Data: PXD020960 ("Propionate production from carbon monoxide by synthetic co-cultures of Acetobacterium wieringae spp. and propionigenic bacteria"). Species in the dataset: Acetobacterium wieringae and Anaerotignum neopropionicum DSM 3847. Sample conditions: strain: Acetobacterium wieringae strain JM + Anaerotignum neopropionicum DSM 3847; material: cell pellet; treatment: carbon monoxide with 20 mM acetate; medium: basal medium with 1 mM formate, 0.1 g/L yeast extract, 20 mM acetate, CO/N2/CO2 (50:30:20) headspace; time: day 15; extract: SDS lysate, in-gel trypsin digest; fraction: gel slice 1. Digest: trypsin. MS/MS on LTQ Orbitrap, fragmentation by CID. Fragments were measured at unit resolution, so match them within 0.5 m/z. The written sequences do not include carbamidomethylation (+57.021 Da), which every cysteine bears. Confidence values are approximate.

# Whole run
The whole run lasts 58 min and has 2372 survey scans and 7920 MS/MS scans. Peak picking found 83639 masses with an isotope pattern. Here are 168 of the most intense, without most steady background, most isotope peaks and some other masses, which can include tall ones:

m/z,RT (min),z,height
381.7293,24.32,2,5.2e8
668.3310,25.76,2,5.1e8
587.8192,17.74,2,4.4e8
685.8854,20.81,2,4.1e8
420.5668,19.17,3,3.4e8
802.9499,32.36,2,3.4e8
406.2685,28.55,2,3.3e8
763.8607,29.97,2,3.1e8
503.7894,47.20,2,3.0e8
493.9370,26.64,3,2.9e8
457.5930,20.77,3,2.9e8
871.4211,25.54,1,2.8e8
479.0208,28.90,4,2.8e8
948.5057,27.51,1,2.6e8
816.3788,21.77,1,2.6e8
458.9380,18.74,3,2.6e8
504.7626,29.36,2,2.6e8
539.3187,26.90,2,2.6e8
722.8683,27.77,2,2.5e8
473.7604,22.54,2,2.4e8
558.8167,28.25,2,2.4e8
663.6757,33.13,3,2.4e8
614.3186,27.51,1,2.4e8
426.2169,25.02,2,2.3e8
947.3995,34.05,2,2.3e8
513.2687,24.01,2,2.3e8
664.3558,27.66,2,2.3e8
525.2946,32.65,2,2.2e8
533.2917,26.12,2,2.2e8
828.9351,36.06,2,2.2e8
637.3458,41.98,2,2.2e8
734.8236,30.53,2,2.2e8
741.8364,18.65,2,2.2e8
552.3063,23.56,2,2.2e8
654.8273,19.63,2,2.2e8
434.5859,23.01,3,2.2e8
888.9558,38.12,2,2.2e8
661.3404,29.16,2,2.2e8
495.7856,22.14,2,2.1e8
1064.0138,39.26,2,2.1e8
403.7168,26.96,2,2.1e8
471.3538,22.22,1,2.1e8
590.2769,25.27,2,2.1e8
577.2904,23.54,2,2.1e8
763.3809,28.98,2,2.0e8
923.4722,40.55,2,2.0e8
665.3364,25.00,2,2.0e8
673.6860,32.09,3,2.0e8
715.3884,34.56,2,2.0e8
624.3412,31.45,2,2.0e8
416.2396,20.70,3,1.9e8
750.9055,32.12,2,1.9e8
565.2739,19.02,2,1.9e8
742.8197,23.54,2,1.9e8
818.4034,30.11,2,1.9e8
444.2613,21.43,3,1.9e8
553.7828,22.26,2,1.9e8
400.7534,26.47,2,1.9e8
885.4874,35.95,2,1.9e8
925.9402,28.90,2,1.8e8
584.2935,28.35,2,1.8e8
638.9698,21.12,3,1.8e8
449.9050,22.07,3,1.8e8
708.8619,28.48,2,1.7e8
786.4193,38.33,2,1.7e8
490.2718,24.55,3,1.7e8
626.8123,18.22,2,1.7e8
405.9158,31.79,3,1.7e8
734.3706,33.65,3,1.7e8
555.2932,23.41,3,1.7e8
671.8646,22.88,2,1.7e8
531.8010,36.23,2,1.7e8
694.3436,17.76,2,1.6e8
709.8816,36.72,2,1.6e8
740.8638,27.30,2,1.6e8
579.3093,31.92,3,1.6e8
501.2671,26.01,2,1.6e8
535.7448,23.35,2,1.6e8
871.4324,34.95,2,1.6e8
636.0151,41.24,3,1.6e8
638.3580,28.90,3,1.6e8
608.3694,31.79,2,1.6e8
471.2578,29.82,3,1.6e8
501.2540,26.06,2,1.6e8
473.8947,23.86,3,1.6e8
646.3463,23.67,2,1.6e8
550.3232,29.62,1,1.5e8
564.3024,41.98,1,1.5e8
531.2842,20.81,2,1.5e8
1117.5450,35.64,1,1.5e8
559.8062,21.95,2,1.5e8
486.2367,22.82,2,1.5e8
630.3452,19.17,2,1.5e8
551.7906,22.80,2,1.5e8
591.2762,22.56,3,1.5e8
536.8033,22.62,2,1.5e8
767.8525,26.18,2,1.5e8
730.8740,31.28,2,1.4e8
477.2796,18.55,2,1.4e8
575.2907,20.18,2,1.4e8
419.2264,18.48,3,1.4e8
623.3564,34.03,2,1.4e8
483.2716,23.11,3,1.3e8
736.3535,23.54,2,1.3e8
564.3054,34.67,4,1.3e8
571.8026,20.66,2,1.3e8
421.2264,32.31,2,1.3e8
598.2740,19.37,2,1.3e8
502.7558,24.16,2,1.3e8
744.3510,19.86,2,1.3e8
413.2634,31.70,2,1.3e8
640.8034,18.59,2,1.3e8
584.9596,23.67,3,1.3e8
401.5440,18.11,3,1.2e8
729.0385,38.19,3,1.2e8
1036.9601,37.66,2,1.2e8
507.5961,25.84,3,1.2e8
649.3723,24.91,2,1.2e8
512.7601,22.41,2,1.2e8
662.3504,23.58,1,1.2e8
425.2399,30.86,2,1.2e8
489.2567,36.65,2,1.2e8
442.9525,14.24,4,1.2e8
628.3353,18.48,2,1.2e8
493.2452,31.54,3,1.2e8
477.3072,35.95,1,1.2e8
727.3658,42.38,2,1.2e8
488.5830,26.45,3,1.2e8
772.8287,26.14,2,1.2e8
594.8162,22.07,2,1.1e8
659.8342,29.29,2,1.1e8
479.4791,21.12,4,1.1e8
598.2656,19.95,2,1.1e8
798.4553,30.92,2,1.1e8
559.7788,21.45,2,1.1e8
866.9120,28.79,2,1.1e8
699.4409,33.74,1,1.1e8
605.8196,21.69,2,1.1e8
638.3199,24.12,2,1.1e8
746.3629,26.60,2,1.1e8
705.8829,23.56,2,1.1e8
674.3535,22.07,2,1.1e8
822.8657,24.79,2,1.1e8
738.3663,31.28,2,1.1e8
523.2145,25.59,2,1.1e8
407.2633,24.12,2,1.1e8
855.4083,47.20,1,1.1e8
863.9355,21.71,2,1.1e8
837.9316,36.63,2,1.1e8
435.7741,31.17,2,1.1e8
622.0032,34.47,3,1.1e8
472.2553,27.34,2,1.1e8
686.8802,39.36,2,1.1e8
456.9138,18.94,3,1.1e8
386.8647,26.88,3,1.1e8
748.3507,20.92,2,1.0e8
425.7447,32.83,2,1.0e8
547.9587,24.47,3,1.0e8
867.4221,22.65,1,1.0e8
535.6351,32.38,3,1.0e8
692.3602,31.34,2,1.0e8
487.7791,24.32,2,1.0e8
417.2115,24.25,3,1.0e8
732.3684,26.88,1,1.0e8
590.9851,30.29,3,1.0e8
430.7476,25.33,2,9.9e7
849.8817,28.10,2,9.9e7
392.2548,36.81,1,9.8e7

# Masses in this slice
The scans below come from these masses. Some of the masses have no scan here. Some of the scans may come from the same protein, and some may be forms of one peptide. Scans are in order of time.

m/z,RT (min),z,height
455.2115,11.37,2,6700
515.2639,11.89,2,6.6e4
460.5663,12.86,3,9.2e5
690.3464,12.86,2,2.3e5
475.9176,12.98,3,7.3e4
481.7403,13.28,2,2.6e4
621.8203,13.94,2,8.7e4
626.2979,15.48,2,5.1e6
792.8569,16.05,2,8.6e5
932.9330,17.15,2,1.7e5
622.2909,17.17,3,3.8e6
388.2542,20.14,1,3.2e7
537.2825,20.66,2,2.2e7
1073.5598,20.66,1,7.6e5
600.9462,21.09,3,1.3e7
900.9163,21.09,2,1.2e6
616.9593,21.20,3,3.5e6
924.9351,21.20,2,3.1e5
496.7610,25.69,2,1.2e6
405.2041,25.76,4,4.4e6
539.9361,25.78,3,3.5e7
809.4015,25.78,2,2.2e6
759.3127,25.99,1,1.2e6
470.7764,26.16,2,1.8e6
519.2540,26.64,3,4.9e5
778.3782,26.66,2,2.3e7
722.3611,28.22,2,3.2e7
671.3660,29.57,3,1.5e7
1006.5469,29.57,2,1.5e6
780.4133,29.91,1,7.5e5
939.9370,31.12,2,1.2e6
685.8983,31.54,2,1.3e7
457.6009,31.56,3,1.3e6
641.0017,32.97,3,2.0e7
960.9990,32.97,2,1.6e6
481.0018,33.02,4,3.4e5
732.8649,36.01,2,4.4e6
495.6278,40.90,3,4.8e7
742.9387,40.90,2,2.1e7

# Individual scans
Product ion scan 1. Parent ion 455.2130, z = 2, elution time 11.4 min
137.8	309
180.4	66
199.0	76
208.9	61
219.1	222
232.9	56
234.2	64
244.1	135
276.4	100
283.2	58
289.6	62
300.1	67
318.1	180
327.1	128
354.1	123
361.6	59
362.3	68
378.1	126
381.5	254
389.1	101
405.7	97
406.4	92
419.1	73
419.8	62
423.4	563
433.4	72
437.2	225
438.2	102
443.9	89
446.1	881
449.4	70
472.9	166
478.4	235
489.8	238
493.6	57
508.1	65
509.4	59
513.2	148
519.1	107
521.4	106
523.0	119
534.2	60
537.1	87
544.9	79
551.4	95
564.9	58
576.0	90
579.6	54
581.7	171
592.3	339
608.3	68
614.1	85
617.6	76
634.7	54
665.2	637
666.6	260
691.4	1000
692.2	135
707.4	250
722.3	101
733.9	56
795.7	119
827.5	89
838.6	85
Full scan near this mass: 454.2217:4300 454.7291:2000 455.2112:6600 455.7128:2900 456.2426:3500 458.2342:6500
First choice: AM(ox)VACVDK [0.98]
Peak annotations: {"521.4": "y4", "592.3": "y5", "691.4": "y6", "838.6": "y7", "219.1": "b2", "318.1": "b3", "389.1": "b4", "244.1": "y2-H2O", "300.1": "b3-H2O", "446.1": "p-H2O++", "692.2": "y6 isotope"}

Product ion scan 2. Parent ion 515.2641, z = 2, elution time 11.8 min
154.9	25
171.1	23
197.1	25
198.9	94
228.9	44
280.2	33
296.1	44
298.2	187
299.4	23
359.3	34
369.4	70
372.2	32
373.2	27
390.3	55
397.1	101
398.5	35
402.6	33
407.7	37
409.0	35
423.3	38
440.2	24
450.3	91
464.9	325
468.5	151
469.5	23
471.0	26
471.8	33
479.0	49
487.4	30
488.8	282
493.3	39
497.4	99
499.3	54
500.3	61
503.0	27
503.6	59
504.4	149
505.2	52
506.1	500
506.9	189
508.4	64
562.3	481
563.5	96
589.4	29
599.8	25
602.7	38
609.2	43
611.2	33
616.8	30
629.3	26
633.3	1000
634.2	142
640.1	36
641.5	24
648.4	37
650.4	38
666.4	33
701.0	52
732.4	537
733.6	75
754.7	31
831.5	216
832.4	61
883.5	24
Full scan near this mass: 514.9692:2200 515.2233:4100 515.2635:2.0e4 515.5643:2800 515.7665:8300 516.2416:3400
First choice: TPVVAGDQDK [0.99]
Peak annotations: {"390.3": "y3", "562.3": "y5", "633.3": "y6", "732.4": "y7", "831.5": "y8", "464.9": "y9++", "198.9": "b2", "298.2": "b3", "397.1": "b4", "468.5": "b5", "883.5": "b9", "372.2": "y3-H2O", "280.2": "b3-H2O", "450.3": "b5-H2O", "171.1": "a2", "369.4": "a4", "497.4": "a6", "506.1": "p-H2O++", "469.5": "b5 isotope", "563.5": "y5 isotope", "634.2": "y6 isotope", "733.6": "y7 isotope", "832.4": "y8 isotope"}

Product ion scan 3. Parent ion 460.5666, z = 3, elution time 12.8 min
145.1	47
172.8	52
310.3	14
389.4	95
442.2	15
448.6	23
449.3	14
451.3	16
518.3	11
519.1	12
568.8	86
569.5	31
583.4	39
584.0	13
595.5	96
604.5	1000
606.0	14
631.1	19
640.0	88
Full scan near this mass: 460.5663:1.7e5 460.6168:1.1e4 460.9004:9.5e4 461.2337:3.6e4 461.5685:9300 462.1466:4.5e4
First choice: TAATEATDACIKK [0.90]
Peak annotations: {"568.8": "y10++", "604.5": "y11++", "640.0": "y12++", "595.5": "y11-H2O++", "145.1": "a2"}

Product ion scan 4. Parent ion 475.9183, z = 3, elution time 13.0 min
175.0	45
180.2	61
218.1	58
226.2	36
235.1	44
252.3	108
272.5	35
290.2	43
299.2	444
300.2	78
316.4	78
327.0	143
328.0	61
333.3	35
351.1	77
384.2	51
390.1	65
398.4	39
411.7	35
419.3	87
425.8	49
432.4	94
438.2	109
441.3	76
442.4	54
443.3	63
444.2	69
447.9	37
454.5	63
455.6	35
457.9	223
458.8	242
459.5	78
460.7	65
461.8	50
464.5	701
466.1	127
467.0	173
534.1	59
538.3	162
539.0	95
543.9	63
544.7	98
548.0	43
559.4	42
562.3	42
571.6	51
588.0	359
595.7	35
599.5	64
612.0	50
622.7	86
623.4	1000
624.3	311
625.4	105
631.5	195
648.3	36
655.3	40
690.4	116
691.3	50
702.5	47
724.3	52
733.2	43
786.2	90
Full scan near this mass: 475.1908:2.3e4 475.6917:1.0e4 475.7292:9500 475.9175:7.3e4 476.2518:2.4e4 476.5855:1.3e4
First choice: NHVMQNASGAIKR [0.99]
Peak annotations: {"544.7": "y5", "631.5": "y6", "702.5": "y7", "538.3": "y10++", "588.0": "y11++", "438.2": "y12+++", "252.3": "b2", "724.3": "b6", "333.3": "b3-H2O"}

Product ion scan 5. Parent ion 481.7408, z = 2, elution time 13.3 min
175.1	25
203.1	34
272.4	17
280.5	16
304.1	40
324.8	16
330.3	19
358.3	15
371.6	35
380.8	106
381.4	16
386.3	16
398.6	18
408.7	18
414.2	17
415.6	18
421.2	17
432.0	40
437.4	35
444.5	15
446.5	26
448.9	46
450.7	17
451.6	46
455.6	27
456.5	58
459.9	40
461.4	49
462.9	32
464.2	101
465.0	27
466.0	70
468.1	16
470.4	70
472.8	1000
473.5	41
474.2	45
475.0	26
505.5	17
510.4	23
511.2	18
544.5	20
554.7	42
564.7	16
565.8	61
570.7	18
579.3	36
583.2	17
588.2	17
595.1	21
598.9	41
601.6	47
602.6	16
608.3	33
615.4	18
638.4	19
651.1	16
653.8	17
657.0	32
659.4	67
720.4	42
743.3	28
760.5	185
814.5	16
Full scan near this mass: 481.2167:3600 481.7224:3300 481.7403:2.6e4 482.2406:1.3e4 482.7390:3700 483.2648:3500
First choice: AMTGINGGNK [0.98]
Peak annotations: {"659.4": "y7", "760.5": "y8", "380.8": "y8++", "203.1": "b2", "304.1": "b3", "474.2": "b5", "743.3": "y8-NH3", "175.1": "a2", "472.8": "p-H2O++"}

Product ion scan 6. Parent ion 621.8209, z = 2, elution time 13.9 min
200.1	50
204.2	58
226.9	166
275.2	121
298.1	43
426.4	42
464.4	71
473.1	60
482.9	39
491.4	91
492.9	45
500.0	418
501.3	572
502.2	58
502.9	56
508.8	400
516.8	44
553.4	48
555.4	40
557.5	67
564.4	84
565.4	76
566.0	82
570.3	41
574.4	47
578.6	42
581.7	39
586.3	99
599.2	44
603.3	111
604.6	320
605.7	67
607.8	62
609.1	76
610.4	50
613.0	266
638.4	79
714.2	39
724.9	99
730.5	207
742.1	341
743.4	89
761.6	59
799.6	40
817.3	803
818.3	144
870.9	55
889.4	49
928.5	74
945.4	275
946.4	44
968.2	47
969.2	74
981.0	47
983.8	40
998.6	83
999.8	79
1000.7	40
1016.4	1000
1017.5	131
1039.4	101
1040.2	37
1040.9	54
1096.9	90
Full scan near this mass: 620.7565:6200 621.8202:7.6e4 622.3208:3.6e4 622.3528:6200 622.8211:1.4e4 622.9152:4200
First choice: LIAQSNDPEAGK [0.99]
Peak annotations: {"204.2": "y2", "275.2": "y3", "501.3": "y5", "730.5": "y7", "817.3": "y8", "945.4": "y9", "1016.4": "y10", "508.8": "y10++", "226.9": "b2", "298.1": "b3", "426.4": "b4", "742.1": "b7", "1039.4": "b10", "998.6": "y10-H2O", "610.4": "b6-NH3", "613.0": "p-H2O++", "502.2": "y5 isotope", "818.3": "y8 isotope", "946.4": "y9 isotope", "1017.5": "y10 isotope", "1040.2": "b10 isotope"}

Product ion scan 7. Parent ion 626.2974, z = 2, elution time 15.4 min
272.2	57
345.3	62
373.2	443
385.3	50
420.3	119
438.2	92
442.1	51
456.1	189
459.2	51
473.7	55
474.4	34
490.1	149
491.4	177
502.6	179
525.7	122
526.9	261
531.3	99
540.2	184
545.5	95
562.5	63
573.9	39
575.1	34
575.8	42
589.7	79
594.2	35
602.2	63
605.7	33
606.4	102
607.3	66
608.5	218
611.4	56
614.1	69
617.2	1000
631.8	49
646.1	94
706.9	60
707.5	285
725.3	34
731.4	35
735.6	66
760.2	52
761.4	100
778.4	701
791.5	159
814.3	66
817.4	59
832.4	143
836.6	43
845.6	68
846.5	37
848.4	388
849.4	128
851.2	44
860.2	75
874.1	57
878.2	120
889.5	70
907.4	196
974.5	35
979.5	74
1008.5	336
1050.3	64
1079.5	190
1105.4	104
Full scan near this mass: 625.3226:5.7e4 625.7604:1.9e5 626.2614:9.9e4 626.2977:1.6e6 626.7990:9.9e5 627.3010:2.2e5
First choice: TAATEATDACIK [0.99]
Peak annotations: {"420.3": "y3", "491.4": "y4", "606.4": "y5", "707.5": "y6", "778.4": "y7", "907.4": "y8", "1008.5": "y9", "1079.5": "y10", "540.2": "y10++", "345.3": "b4", "761.4": "b8", "832.4": "b9", "1105.4": "b11", "889.5": "y8-H2O", "456.1": "b5-H2O", "814.3": "b9-H2O", "974.5": "b10-H2O", "617.2": "p-H2O++"}

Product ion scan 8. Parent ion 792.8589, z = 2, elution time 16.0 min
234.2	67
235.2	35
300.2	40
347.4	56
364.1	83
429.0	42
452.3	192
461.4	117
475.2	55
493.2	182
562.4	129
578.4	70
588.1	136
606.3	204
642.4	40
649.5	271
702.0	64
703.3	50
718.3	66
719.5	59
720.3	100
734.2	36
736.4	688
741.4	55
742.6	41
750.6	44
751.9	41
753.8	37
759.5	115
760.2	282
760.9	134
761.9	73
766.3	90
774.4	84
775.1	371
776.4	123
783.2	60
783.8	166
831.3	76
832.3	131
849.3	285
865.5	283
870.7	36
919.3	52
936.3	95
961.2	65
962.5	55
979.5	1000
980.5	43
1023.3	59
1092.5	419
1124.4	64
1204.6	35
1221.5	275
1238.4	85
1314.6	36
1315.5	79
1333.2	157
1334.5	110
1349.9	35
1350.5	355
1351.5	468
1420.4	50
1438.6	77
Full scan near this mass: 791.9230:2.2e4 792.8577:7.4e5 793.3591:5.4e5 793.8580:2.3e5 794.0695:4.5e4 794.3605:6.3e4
First choice: SM(ox)EEINESSTNISK [0.99]
Peak annotations: {"234.2": "y2", "347.4": "y3", "461.4": "y4", "562.4": "y5", "649.5": "y6", "736.4": "y7", "865.5": "y8", "979.5": "y9", "1092.5": "y10", "1350.5": "y12", "364.1": "b3", "493.2": "b4", "606.3": "b5", "720.3": "b6", "849.3": "b7", "936.3": "b8", "1023.3": "b9", "1124.4": "b10", "1238.4": "b11", "1351.5": "b12", "1438.6": "b13", "718.3": "y7-H2O", "962.5": "y9-NH3", "1204.6": "y11-NH3", "475.2": "b4-H2O", "588.1": "b5-H2O", "703.3": "b6-NH3", "831.3": "b7-H2O", "832.3": "b7-NH3", "919.3": "b8-NH3", "1334.5": "b12-NH3", "578.4": "a5", "1221.5": "y11 or b11-NH3", "783.8": "p-H2O++", "980.5": "y9 isotope"}

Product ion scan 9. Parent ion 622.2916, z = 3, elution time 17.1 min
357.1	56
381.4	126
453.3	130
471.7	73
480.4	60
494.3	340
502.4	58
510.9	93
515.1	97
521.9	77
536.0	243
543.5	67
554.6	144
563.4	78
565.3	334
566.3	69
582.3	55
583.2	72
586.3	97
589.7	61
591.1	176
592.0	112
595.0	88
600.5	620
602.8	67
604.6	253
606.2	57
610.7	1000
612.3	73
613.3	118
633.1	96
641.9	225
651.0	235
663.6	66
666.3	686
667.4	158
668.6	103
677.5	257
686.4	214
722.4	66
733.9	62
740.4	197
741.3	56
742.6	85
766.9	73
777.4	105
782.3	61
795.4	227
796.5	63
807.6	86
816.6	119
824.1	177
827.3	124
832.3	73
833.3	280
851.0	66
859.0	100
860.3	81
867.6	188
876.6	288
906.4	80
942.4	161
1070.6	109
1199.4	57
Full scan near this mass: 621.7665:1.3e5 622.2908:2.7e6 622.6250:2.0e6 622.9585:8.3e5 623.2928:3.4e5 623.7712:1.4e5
First choice: ISDSHTVSDQETALM(ox)SK [0.99]
Peak annotations: {"381.4": "y3", "494.3": "y4", "565.3": "y5", "666.3": "y6", "795.4": "y7", "563.4": "y10++", "663.6": "y12++", "833.3": "y15++", "876.6": "y16++", "740.4": "b7", "827.3": "b8", "942.4": "b9", "471.7": "b9++", "1070.6": "b10", "536.0": "b10++", "1199.4": "b11", "600.5": "b11++", "651.0": "b12++", "686.4": "b13++", "816.6": "b15++", "777.4": "y7-H2O", "453.3": "y8-H2O++", "510.9": "y9-H2O++", "722.4": "b7-H2O", "641.9": "b12-H2O++", "677.5": "b13-H2O++", "733.9": "b14-H2O++", "807.6": "b15-H2O++", "851.0": "b16-H2O++", "566.3": "y5 isotope", "667.4": "y6 isotope", "741.3": "b7 isotope", "796.5": "y7 isotope"}

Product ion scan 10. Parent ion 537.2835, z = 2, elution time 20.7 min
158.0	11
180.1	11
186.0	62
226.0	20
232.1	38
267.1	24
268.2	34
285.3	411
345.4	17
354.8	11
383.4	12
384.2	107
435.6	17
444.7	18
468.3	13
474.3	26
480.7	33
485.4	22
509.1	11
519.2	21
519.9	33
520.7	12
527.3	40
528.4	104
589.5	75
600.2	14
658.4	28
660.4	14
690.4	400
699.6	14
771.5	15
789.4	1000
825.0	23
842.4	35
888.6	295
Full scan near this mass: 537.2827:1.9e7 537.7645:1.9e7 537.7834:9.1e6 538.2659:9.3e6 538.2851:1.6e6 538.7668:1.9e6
First choice: NAVVTDELGR [0.99]
Peak annotations: {"232.1": "y2", "474.3": "y4", "589.5": "y5", "690.4": "y6", "789.4": "y7", "888.6": "y8", "186.0": "b2", "285.3": "b3", "384.2": "b4", "485.4": "b5", "842.4": "b8", "267.1": "b3-H2O", "268.2": "b3-NH3", "528.4": "p-H2O++"}

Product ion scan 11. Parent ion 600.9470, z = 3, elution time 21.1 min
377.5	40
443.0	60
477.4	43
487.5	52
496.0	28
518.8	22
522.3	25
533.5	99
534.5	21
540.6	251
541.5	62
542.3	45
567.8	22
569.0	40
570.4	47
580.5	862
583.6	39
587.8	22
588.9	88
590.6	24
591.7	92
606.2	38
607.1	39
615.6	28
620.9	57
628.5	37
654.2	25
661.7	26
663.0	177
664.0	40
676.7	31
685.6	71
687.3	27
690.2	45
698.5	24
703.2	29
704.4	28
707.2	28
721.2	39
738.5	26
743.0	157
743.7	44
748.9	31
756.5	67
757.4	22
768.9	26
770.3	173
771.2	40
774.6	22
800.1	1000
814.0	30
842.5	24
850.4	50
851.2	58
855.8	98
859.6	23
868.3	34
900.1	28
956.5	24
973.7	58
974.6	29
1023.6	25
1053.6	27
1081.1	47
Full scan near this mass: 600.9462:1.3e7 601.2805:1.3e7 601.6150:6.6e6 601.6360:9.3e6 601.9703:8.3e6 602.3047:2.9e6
First choice: TTNCIMPVKESYSDR [0.99]
Peak annotations: {"663.0": "y11++", "743.0": "y12++", "800.1": "y13++", "477.4": "b4", "590.6": "b5", "540.6": "y4 or y9++"}

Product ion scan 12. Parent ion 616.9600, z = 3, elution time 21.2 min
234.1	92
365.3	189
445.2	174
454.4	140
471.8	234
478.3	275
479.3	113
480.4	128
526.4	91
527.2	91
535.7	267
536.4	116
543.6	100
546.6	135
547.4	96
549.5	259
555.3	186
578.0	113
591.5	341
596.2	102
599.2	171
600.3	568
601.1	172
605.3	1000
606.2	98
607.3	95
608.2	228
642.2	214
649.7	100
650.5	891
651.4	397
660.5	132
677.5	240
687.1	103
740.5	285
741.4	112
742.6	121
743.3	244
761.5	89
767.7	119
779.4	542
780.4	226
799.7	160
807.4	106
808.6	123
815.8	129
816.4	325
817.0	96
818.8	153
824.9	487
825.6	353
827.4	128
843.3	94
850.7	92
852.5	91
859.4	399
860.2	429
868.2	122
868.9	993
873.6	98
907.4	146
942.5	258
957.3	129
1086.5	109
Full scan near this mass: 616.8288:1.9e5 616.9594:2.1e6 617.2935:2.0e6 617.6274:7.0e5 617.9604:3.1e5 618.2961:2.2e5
Against scan 9, this peptide measures about 15.99 Da lighter. The peaks in common include that scan's b7, b8, b9, b9++, b10++ and b11++. Shifted by that mass, divided by the ion's charge: that scan's b15++ to 808.6, y3 to 365.3, y4 to 478.3, y5 to 549.5, y6 to 650.5.
First choice: ISDSHTVSDQETALMSK [0.85] / ISDSHTVSDQETALM(ox)AK [0.15]
More than one peptide fits the precursor and some of the fragments.
Peak annotations (first sequence): {"234.1": "y2", "365.3": "y3", "478.3": "y4", "549.5": "y5", "650.5": "y6", "779.4": "y7", "907.4": "y8", "454.4": "y8++", "555.3": "y10++", "767.7": "y14++", "824.9": "y15++", "740.5": "b7", "827.4": "b8", "942.5": "b9", "471.8": "b9++", "535.7": "b10++", "600.3": "b11++", "743.3": "b14++", "808.6": "b15++", "761.5": "y7-H2O", "591.5": "b11-H2O++", "677.5": "b13-H2O++", "479.3": "y4 isotope", "651.4": "y6 isotope", "741.4": "b7 isotope", "780.4": "y7 isotope"}

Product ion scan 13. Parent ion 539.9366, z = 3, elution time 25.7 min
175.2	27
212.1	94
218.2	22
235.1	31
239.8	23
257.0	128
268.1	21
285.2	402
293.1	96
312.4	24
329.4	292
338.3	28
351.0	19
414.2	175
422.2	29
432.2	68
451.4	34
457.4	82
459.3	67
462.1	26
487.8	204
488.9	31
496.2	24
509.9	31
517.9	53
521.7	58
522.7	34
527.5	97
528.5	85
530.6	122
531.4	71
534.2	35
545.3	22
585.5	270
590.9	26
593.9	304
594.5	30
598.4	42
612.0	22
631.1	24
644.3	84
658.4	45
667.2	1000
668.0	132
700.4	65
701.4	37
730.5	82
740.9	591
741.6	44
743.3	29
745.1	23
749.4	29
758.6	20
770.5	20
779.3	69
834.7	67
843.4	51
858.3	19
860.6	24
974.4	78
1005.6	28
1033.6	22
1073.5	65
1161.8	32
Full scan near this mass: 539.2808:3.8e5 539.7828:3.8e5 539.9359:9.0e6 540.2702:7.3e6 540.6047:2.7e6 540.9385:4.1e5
First choice: HFFLVGGCDGAKPGR [0.99]
Peak annotations: {"175.2": "y1", "329.4": "y3", "457.4": "y4", "585.5": "y6", "293.1": "y6++", "700.4": "y7", "860.6": "y8", "459.3": "y9++", "974.4": "y10", "487.8": "y10++", "1073.5": "y11", "593.9": "y12++", "667.2": "y13++", "740.9": "y14++", "285.2": "b2", "432.2": "b3", "545.3": "b4", "644.3": "b5", "758.6": "b7", "1033.6": "b9", "414.2": "b3-H2O", "527.5": "b4-H2O", "257.0": "a2"}

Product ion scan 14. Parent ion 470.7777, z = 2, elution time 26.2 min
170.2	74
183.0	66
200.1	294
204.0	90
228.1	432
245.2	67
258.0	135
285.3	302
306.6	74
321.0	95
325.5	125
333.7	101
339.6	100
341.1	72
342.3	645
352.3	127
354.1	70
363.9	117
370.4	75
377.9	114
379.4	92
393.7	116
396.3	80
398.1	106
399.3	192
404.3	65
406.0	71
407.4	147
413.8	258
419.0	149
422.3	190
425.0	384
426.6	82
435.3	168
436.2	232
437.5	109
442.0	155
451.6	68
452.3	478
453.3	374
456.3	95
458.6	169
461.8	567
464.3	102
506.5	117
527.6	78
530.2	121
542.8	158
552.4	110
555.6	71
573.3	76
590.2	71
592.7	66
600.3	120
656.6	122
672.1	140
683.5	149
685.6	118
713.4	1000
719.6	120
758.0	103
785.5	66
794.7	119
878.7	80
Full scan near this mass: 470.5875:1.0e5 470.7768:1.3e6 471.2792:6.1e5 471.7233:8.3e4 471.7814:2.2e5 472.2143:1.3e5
First choice: NLGLEPIGK [0.95]
Peak annotations: {"204.0": "y2", "713.4": "y7", "413.8": "y8++", "228.1": "b2", "285.3": "b3", "398.1": "b4", "396.3": "y4-H2O", "200.1": "a2", "461.8": "p-H2O++"}

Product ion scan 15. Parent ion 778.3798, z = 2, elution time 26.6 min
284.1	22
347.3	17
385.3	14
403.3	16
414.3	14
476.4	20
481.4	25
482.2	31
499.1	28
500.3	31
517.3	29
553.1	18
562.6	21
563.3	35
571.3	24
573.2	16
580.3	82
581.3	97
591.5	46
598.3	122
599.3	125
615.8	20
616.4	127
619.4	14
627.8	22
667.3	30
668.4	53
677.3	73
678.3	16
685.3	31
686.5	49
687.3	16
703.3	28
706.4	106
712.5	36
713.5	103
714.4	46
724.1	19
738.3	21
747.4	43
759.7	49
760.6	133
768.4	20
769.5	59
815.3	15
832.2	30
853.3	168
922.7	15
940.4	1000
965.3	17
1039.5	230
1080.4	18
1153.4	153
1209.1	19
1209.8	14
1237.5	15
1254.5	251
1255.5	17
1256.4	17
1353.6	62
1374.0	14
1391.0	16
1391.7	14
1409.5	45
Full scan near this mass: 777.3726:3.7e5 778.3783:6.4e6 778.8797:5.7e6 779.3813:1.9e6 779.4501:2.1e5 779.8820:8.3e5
First choice: TTVTNVSFDDESIK [0.99]
Peak annotations: {"476.4": "y4", "591.5": "y5", "706.4": "y6", "853.3": "y7", "940.4": "y8", "1039.5": "y9", "1153.4": "y10", "1254.5": "y11", "627.8": "y11++", "1353.6": "y12", "677.3": "y12++", "517.3": "b5", "616.4": "b6", "703.3": "b7", "1409.5": "b13", "668.4": "y12-H2O++", "284.1": "b3-H2O", "499.1": "b5-H2O", "500.3": "b5-NH3", "598.3": "b6-H2O", "599.3": "b6-NH3", "685.3": "b7-H2O", "686.5": "b7-NH3", "832.2": "b8-H2O", "769.5": "p-H2O++", "1255.5": "y11 isotope"}

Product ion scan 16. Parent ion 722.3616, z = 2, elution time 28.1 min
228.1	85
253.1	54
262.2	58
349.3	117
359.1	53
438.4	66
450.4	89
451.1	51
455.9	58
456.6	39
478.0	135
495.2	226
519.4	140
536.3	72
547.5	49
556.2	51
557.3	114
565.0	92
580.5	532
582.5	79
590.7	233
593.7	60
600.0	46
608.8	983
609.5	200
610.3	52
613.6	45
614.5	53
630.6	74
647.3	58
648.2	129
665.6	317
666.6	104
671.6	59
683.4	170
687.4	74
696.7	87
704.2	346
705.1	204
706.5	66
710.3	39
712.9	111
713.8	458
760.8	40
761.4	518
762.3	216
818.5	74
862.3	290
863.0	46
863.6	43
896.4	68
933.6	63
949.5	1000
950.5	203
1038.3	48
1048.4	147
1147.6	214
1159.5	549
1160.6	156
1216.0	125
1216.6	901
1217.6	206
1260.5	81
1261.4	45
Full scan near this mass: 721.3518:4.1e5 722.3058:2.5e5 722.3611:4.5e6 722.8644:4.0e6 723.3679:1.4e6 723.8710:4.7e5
First choice: NIGPISTPEADMAK [0.99]
Peak annotations: {"349.3": "y3", "761.4": "y7", "862.3": "y8", "949.5": "y9", "1159.5": "y11", "580.5": "y11++", "1216.6": "y12", "608.8": "y12++", "665.6": "y13++", "228.1": "b2", "495.2": "b5", "582.5": "b6", "683.4": "b7", "647.3": "y6-NH3", "713.8": "p-H2O++", "950.5": "y9 isotope", "1160.6": "y11 isotope", "1217.6": "y12 isotope"}

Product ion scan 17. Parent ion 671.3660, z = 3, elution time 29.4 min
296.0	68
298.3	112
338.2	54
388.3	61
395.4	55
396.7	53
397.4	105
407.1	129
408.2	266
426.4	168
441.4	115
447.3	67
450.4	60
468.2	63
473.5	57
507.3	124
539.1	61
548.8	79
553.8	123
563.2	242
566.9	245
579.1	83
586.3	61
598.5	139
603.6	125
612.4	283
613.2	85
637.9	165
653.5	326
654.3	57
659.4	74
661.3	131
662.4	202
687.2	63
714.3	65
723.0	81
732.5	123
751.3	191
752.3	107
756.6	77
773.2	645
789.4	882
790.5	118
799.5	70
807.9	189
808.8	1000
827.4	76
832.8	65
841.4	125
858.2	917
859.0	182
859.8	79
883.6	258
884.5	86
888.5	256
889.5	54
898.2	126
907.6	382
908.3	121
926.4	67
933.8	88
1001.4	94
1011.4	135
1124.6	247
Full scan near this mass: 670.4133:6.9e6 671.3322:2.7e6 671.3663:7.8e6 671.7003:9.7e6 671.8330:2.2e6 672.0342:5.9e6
First choice: TPVVAGDQDKLVGACIGLAK [0.99]
Peak annotations: {"388.3": "y4", "661.3": "y6", "732.5": "y7", "789.4": "y8", "395.4": "y8++", "888.5": "y9", "773.2": "y15++", "808.8": "y16++", "858.2": "y17++", "907.6": "y18++", "637.9": "y19+++", "397.4": "b4", "468.2": "b5", "1011.4": "b10", "1124.6": "b11", "563.2": "b11++", "756.6": "b15++", "841.4": "b17++", "898.2": "b18++", "933.8": "b19++", "799.5": "y16-H2O++", "450.4": "b5-H2O", "507.3": "b6-H2O", "751.3": "b8-NH3", "553.8": "b11-H2O++", "612.4": "b12++ or a7", "752.3": "b8-NH3 isotope", "790.5": "y8 isotope", "889.5": "y9 isotope"}

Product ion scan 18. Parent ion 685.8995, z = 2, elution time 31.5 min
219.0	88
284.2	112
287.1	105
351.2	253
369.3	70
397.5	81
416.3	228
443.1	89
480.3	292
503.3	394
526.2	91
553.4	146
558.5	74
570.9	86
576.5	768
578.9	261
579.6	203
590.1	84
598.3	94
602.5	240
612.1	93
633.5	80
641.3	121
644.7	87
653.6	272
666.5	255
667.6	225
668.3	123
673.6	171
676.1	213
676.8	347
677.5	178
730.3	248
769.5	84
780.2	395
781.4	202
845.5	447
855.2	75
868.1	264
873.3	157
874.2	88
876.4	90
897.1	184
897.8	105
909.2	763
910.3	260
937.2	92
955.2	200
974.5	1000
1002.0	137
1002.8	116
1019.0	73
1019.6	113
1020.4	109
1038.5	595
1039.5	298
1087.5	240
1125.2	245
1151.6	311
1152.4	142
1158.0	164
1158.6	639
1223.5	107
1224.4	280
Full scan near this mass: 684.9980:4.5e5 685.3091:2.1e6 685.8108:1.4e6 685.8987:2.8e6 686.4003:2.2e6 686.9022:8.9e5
First choice: IVAIEDGAVSGIVK [0.99]
Peak annotations: {"416.3": "y4", "503.3": "y5", "602.5": "y6", "673.6": "y7", "730.3": "y8", "845.5": "y9", "974.5": "y10", "1087.5": "y11", "1158.6": "y12", "284.2": "b3", "397.5": "b4", "526.2": "b5", "641.3": "b6", "769.5": "b8", "369.3": "a4", "676.8": "p-H2O++"}

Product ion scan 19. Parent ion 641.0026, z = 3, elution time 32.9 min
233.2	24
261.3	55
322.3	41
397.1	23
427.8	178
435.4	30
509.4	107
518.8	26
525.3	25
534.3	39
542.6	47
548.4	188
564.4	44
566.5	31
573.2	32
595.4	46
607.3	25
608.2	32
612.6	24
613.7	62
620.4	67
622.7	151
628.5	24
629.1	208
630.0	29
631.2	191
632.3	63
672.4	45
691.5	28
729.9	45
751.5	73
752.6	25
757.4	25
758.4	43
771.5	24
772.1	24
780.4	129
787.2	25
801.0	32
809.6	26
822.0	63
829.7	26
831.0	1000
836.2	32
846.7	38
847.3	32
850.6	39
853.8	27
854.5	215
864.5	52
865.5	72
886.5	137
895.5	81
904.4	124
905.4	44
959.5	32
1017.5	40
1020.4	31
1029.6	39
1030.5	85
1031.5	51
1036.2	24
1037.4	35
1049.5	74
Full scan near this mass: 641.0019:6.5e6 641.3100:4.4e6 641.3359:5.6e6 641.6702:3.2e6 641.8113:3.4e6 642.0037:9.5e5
First choice: IFTTDVVQYPGM(ox)IHVGK [0.99]
Peak annotations: {"757.4": "y7", "854.5": "y8", "427.8": "y8++", "1017.5": "y9", "509.4": "y9++", "622.7": "y11++", "672.4": "y12++", "729.9": "y13++", "780.4": "y14++", "831.0": "y15++", "261.3": "b2", "548.4": "y15-H2O+++", "895.5": "y16-H2O++", "758.4": "b7-H2O", "886.5": "b8-H2O", "233.2": "a2", "904.4": "b8 or y16++"}

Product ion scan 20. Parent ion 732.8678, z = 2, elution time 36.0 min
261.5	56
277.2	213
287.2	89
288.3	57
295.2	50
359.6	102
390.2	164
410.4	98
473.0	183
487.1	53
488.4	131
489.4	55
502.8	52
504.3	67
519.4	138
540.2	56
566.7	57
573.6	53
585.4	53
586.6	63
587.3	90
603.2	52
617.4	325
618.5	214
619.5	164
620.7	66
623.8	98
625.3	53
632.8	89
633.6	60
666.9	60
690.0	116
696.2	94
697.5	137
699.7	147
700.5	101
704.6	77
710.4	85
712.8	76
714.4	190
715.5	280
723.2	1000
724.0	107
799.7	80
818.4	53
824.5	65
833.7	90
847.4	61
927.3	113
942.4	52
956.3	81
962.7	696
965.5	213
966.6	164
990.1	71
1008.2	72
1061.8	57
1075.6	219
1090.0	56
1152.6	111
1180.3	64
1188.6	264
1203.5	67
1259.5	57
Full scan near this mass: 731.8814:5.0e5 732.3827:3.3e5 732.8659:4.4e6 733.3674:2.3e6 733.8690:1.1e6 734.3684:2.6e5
First choice: YLLIDDDEELAR [0.99]
Peak annotations: {"488.4": "y4", "617.4": "y5", "847.4": "y7", "962.7": "y8", "1075.6": "y9", "1188.6": "y10", "277.2": "b2", "390.2": "b3", "618.5": "b5", "714.4": "y6-H2O", "473.0": "y8-H2O++", "715.5": "b6-H2O", "489.4": "y4 isotope"}

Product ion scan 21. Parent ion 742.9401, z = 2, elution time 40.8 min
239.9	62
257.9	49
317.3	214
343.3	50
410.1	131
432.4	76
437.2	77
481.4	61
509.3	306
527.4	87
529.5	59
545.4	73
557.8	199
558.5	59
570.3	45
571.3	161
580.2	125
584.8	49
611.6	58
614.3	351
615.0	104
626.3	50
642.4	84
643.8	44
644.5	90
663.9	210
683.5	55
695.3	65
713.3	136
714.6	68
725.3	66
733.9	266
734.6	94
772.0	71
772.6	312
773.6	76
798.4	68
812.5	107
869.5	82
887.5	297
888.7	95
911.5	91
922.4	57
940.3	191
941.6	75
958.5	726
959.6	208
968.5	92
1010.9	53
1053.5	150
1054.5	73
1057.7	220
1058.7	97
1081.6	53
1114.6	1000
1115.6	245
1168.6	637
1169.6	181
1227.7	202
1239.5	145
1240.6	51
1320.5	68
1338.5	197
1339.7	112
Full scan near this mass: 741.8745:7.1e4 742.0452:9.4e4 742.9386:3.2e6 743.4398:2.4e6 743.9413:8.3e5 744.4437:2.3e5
First choice: GTVLGVADKVIDAVK [0.99]
Peak annotations: {"317.3": "y3", "432.4": "y4", "545.4": "y5", "644.5": "y6", "772.6": "y7", "887.5": "y8", "958.5": "y9", "1057.7": "y10", "529.5": "y10++", "1114.6": "y11", "557.8": "y11++", "1227.7": "y12", "614.3": "y12++", "663.9": "y13++", "714.6": "y14++", "527.4": "b6", "713.3": "b8", "940.3": "b10", "1053.5": "b11", "1168.6": "b12", "1239.5": "b13", "1338.5": "b14", "626.3": "y6-H2O", "869.5": "y8-H2O", "239.9": "b3-H2O", "410.1": "b5-H2O", "509.3": "b6-H2O", "580.2": "b7-H2O", "695.3": "b8-H2O", "922.4": "b10-H2O", "343.3": "a4", "570.3": "a7", "733.9": "p-H2O++", "773.6": "y7 isotope", "888.7": "y8 isotope", "959.6": "y9 isotope", "1054.5": "b11 isotope", "1058.7": "y10 isotope", "1115.6": "y11 isotope", "1169.6": "b12 isotope", "1240.6": "b13 isotope", "1339.7": "b14 isotope"}

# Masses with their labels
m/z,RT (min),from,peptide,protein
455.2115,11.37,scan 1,AM(ox)VACVDK,hcp
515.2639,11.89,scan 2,TPVVAGDQDK,hcp
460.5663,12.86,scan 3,TAATEATDACIKK,hcp
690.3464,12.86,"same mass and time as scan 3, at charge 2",TAATEATDACIKK,hcp
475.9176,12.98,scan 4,NHVMQNASGAIKR,fbp
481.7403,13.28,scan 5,AMTGINGGNK,hcp
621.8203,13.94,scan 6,LIAQSNDPEAGK,ABC transporter substrate-binding protein (A0A5D0WLT4)
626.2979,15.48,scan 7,TAATEATDACIK,hcp
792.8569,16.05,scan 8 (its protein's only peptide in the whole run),SM(ox)EEINESSTNISK,HAMP domain-containing protein (A0A5D0WVI5) (rests on one peptide)
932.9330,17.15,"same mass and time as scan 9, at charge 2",ISDSHTVSDQETALM(ox)SK,fbp
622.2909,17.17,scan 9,ISDSHTVSDQETALM(ox)SK,fbp
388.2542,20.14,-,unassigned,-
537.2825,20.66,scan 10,NAVVTDELGR,ABC transporter substrate-binding protein (A0A5D0WLT4)
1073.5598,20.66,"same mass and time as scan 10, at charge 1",NAVVTDELGR,ABC transporter substrate-binding protein (A0A5D0WLT4)
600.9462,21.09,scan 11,TTNCIMPVKESYSDR,hcp
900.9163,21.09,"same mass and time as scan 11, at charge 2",TTNCIMPVKESYSDR,hcp
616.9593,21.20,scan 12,ISDSHTVSDQETALMSK,fbp
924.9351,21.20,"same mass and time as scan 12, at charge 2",ISDSHTVSDQETALMSK,fbp
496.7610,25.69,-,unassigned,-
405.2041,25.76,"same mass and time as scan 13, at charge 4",HFFLVGGCDGAKPGR,hcp
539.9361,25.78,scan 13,HFFLVGGCDGAKPGR,hcp
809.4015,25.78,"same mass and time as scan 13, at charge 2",HFFLVGGCDGAKPGR,hcp
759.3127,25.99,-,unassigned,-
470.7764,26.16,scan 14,NLGLEPIGK,ABC transporter substrate-binding protein (A0A5D0WLT4)
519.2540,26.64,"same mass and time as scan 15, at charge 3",TTVTNVSFDDESIK,hcp
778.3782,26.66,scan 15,TTVTNVSFDDESIK,hcp
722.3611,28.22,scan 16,NIGPISTPEADMAK,hcp
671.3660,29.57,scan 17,TPVVAGDQDKLVGACIGLAK,hcp
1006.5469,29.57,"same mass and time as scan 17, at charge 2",TPVVAGDQDKLVGACIGLAK,hcp
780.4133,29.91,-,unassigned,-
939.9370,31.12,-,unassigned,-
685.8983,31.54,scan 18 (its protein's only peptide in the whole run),IVAIEDGAVSGIVK,mopII (rests on one peptide)
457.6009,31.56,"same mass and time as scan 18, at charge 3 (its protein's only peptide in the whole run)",IVAIEDGAVSGIVK,mopII (rests on one peptide)
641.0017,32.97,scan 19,IFTTDVVQYPGM(ox)IHVGK,hcp
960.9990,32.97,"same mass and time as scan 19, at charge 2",IFTTDVVQYPGM(ox)IHVGK,hcp
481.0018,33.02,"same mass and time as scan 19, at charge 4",IFTTDVVQYPGM(ox)IHVGK,hcp
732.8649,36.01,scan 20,YLLIDDDEELAR,fbp
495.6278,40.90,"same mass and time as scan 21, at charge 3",GTVLGVADKVIDAVK,hcp
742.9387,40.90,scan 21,GTVLGVADKVIDAVK,hcp

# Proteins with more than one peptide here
- Scans 1, 2, 3, 5, 7, 11, 13, 15, 16, 17, 19 and 21: 12 peptides of Hydroxylamine reductase (hcp, A0A5D0WW18, Acetobacterium wieringae). These scans cover residues 27-46, 51-63, 67-88, 277-308, 330-339, 347-361, 367-381 and 502-515 of its 520 residues.
- Scans 4, 9, 12 and 20: 3 peptides of Fructose-1,6-bisphosphatase class 3 (fbp, A0A1F2PKD9, Acetobacterium wieringae). These scans cover residues 61-73, 297-313 and 517-528 of its 664 residues.
- Scans 6, 10 and 14: 3 peptides of ABC transporter substrate-binding protein (FXB42_10660, A0A5D0WLT4, Acetobacterium wieringae). These scans cover residues 78-87, 111-119 and 292-303 of its 356 residues.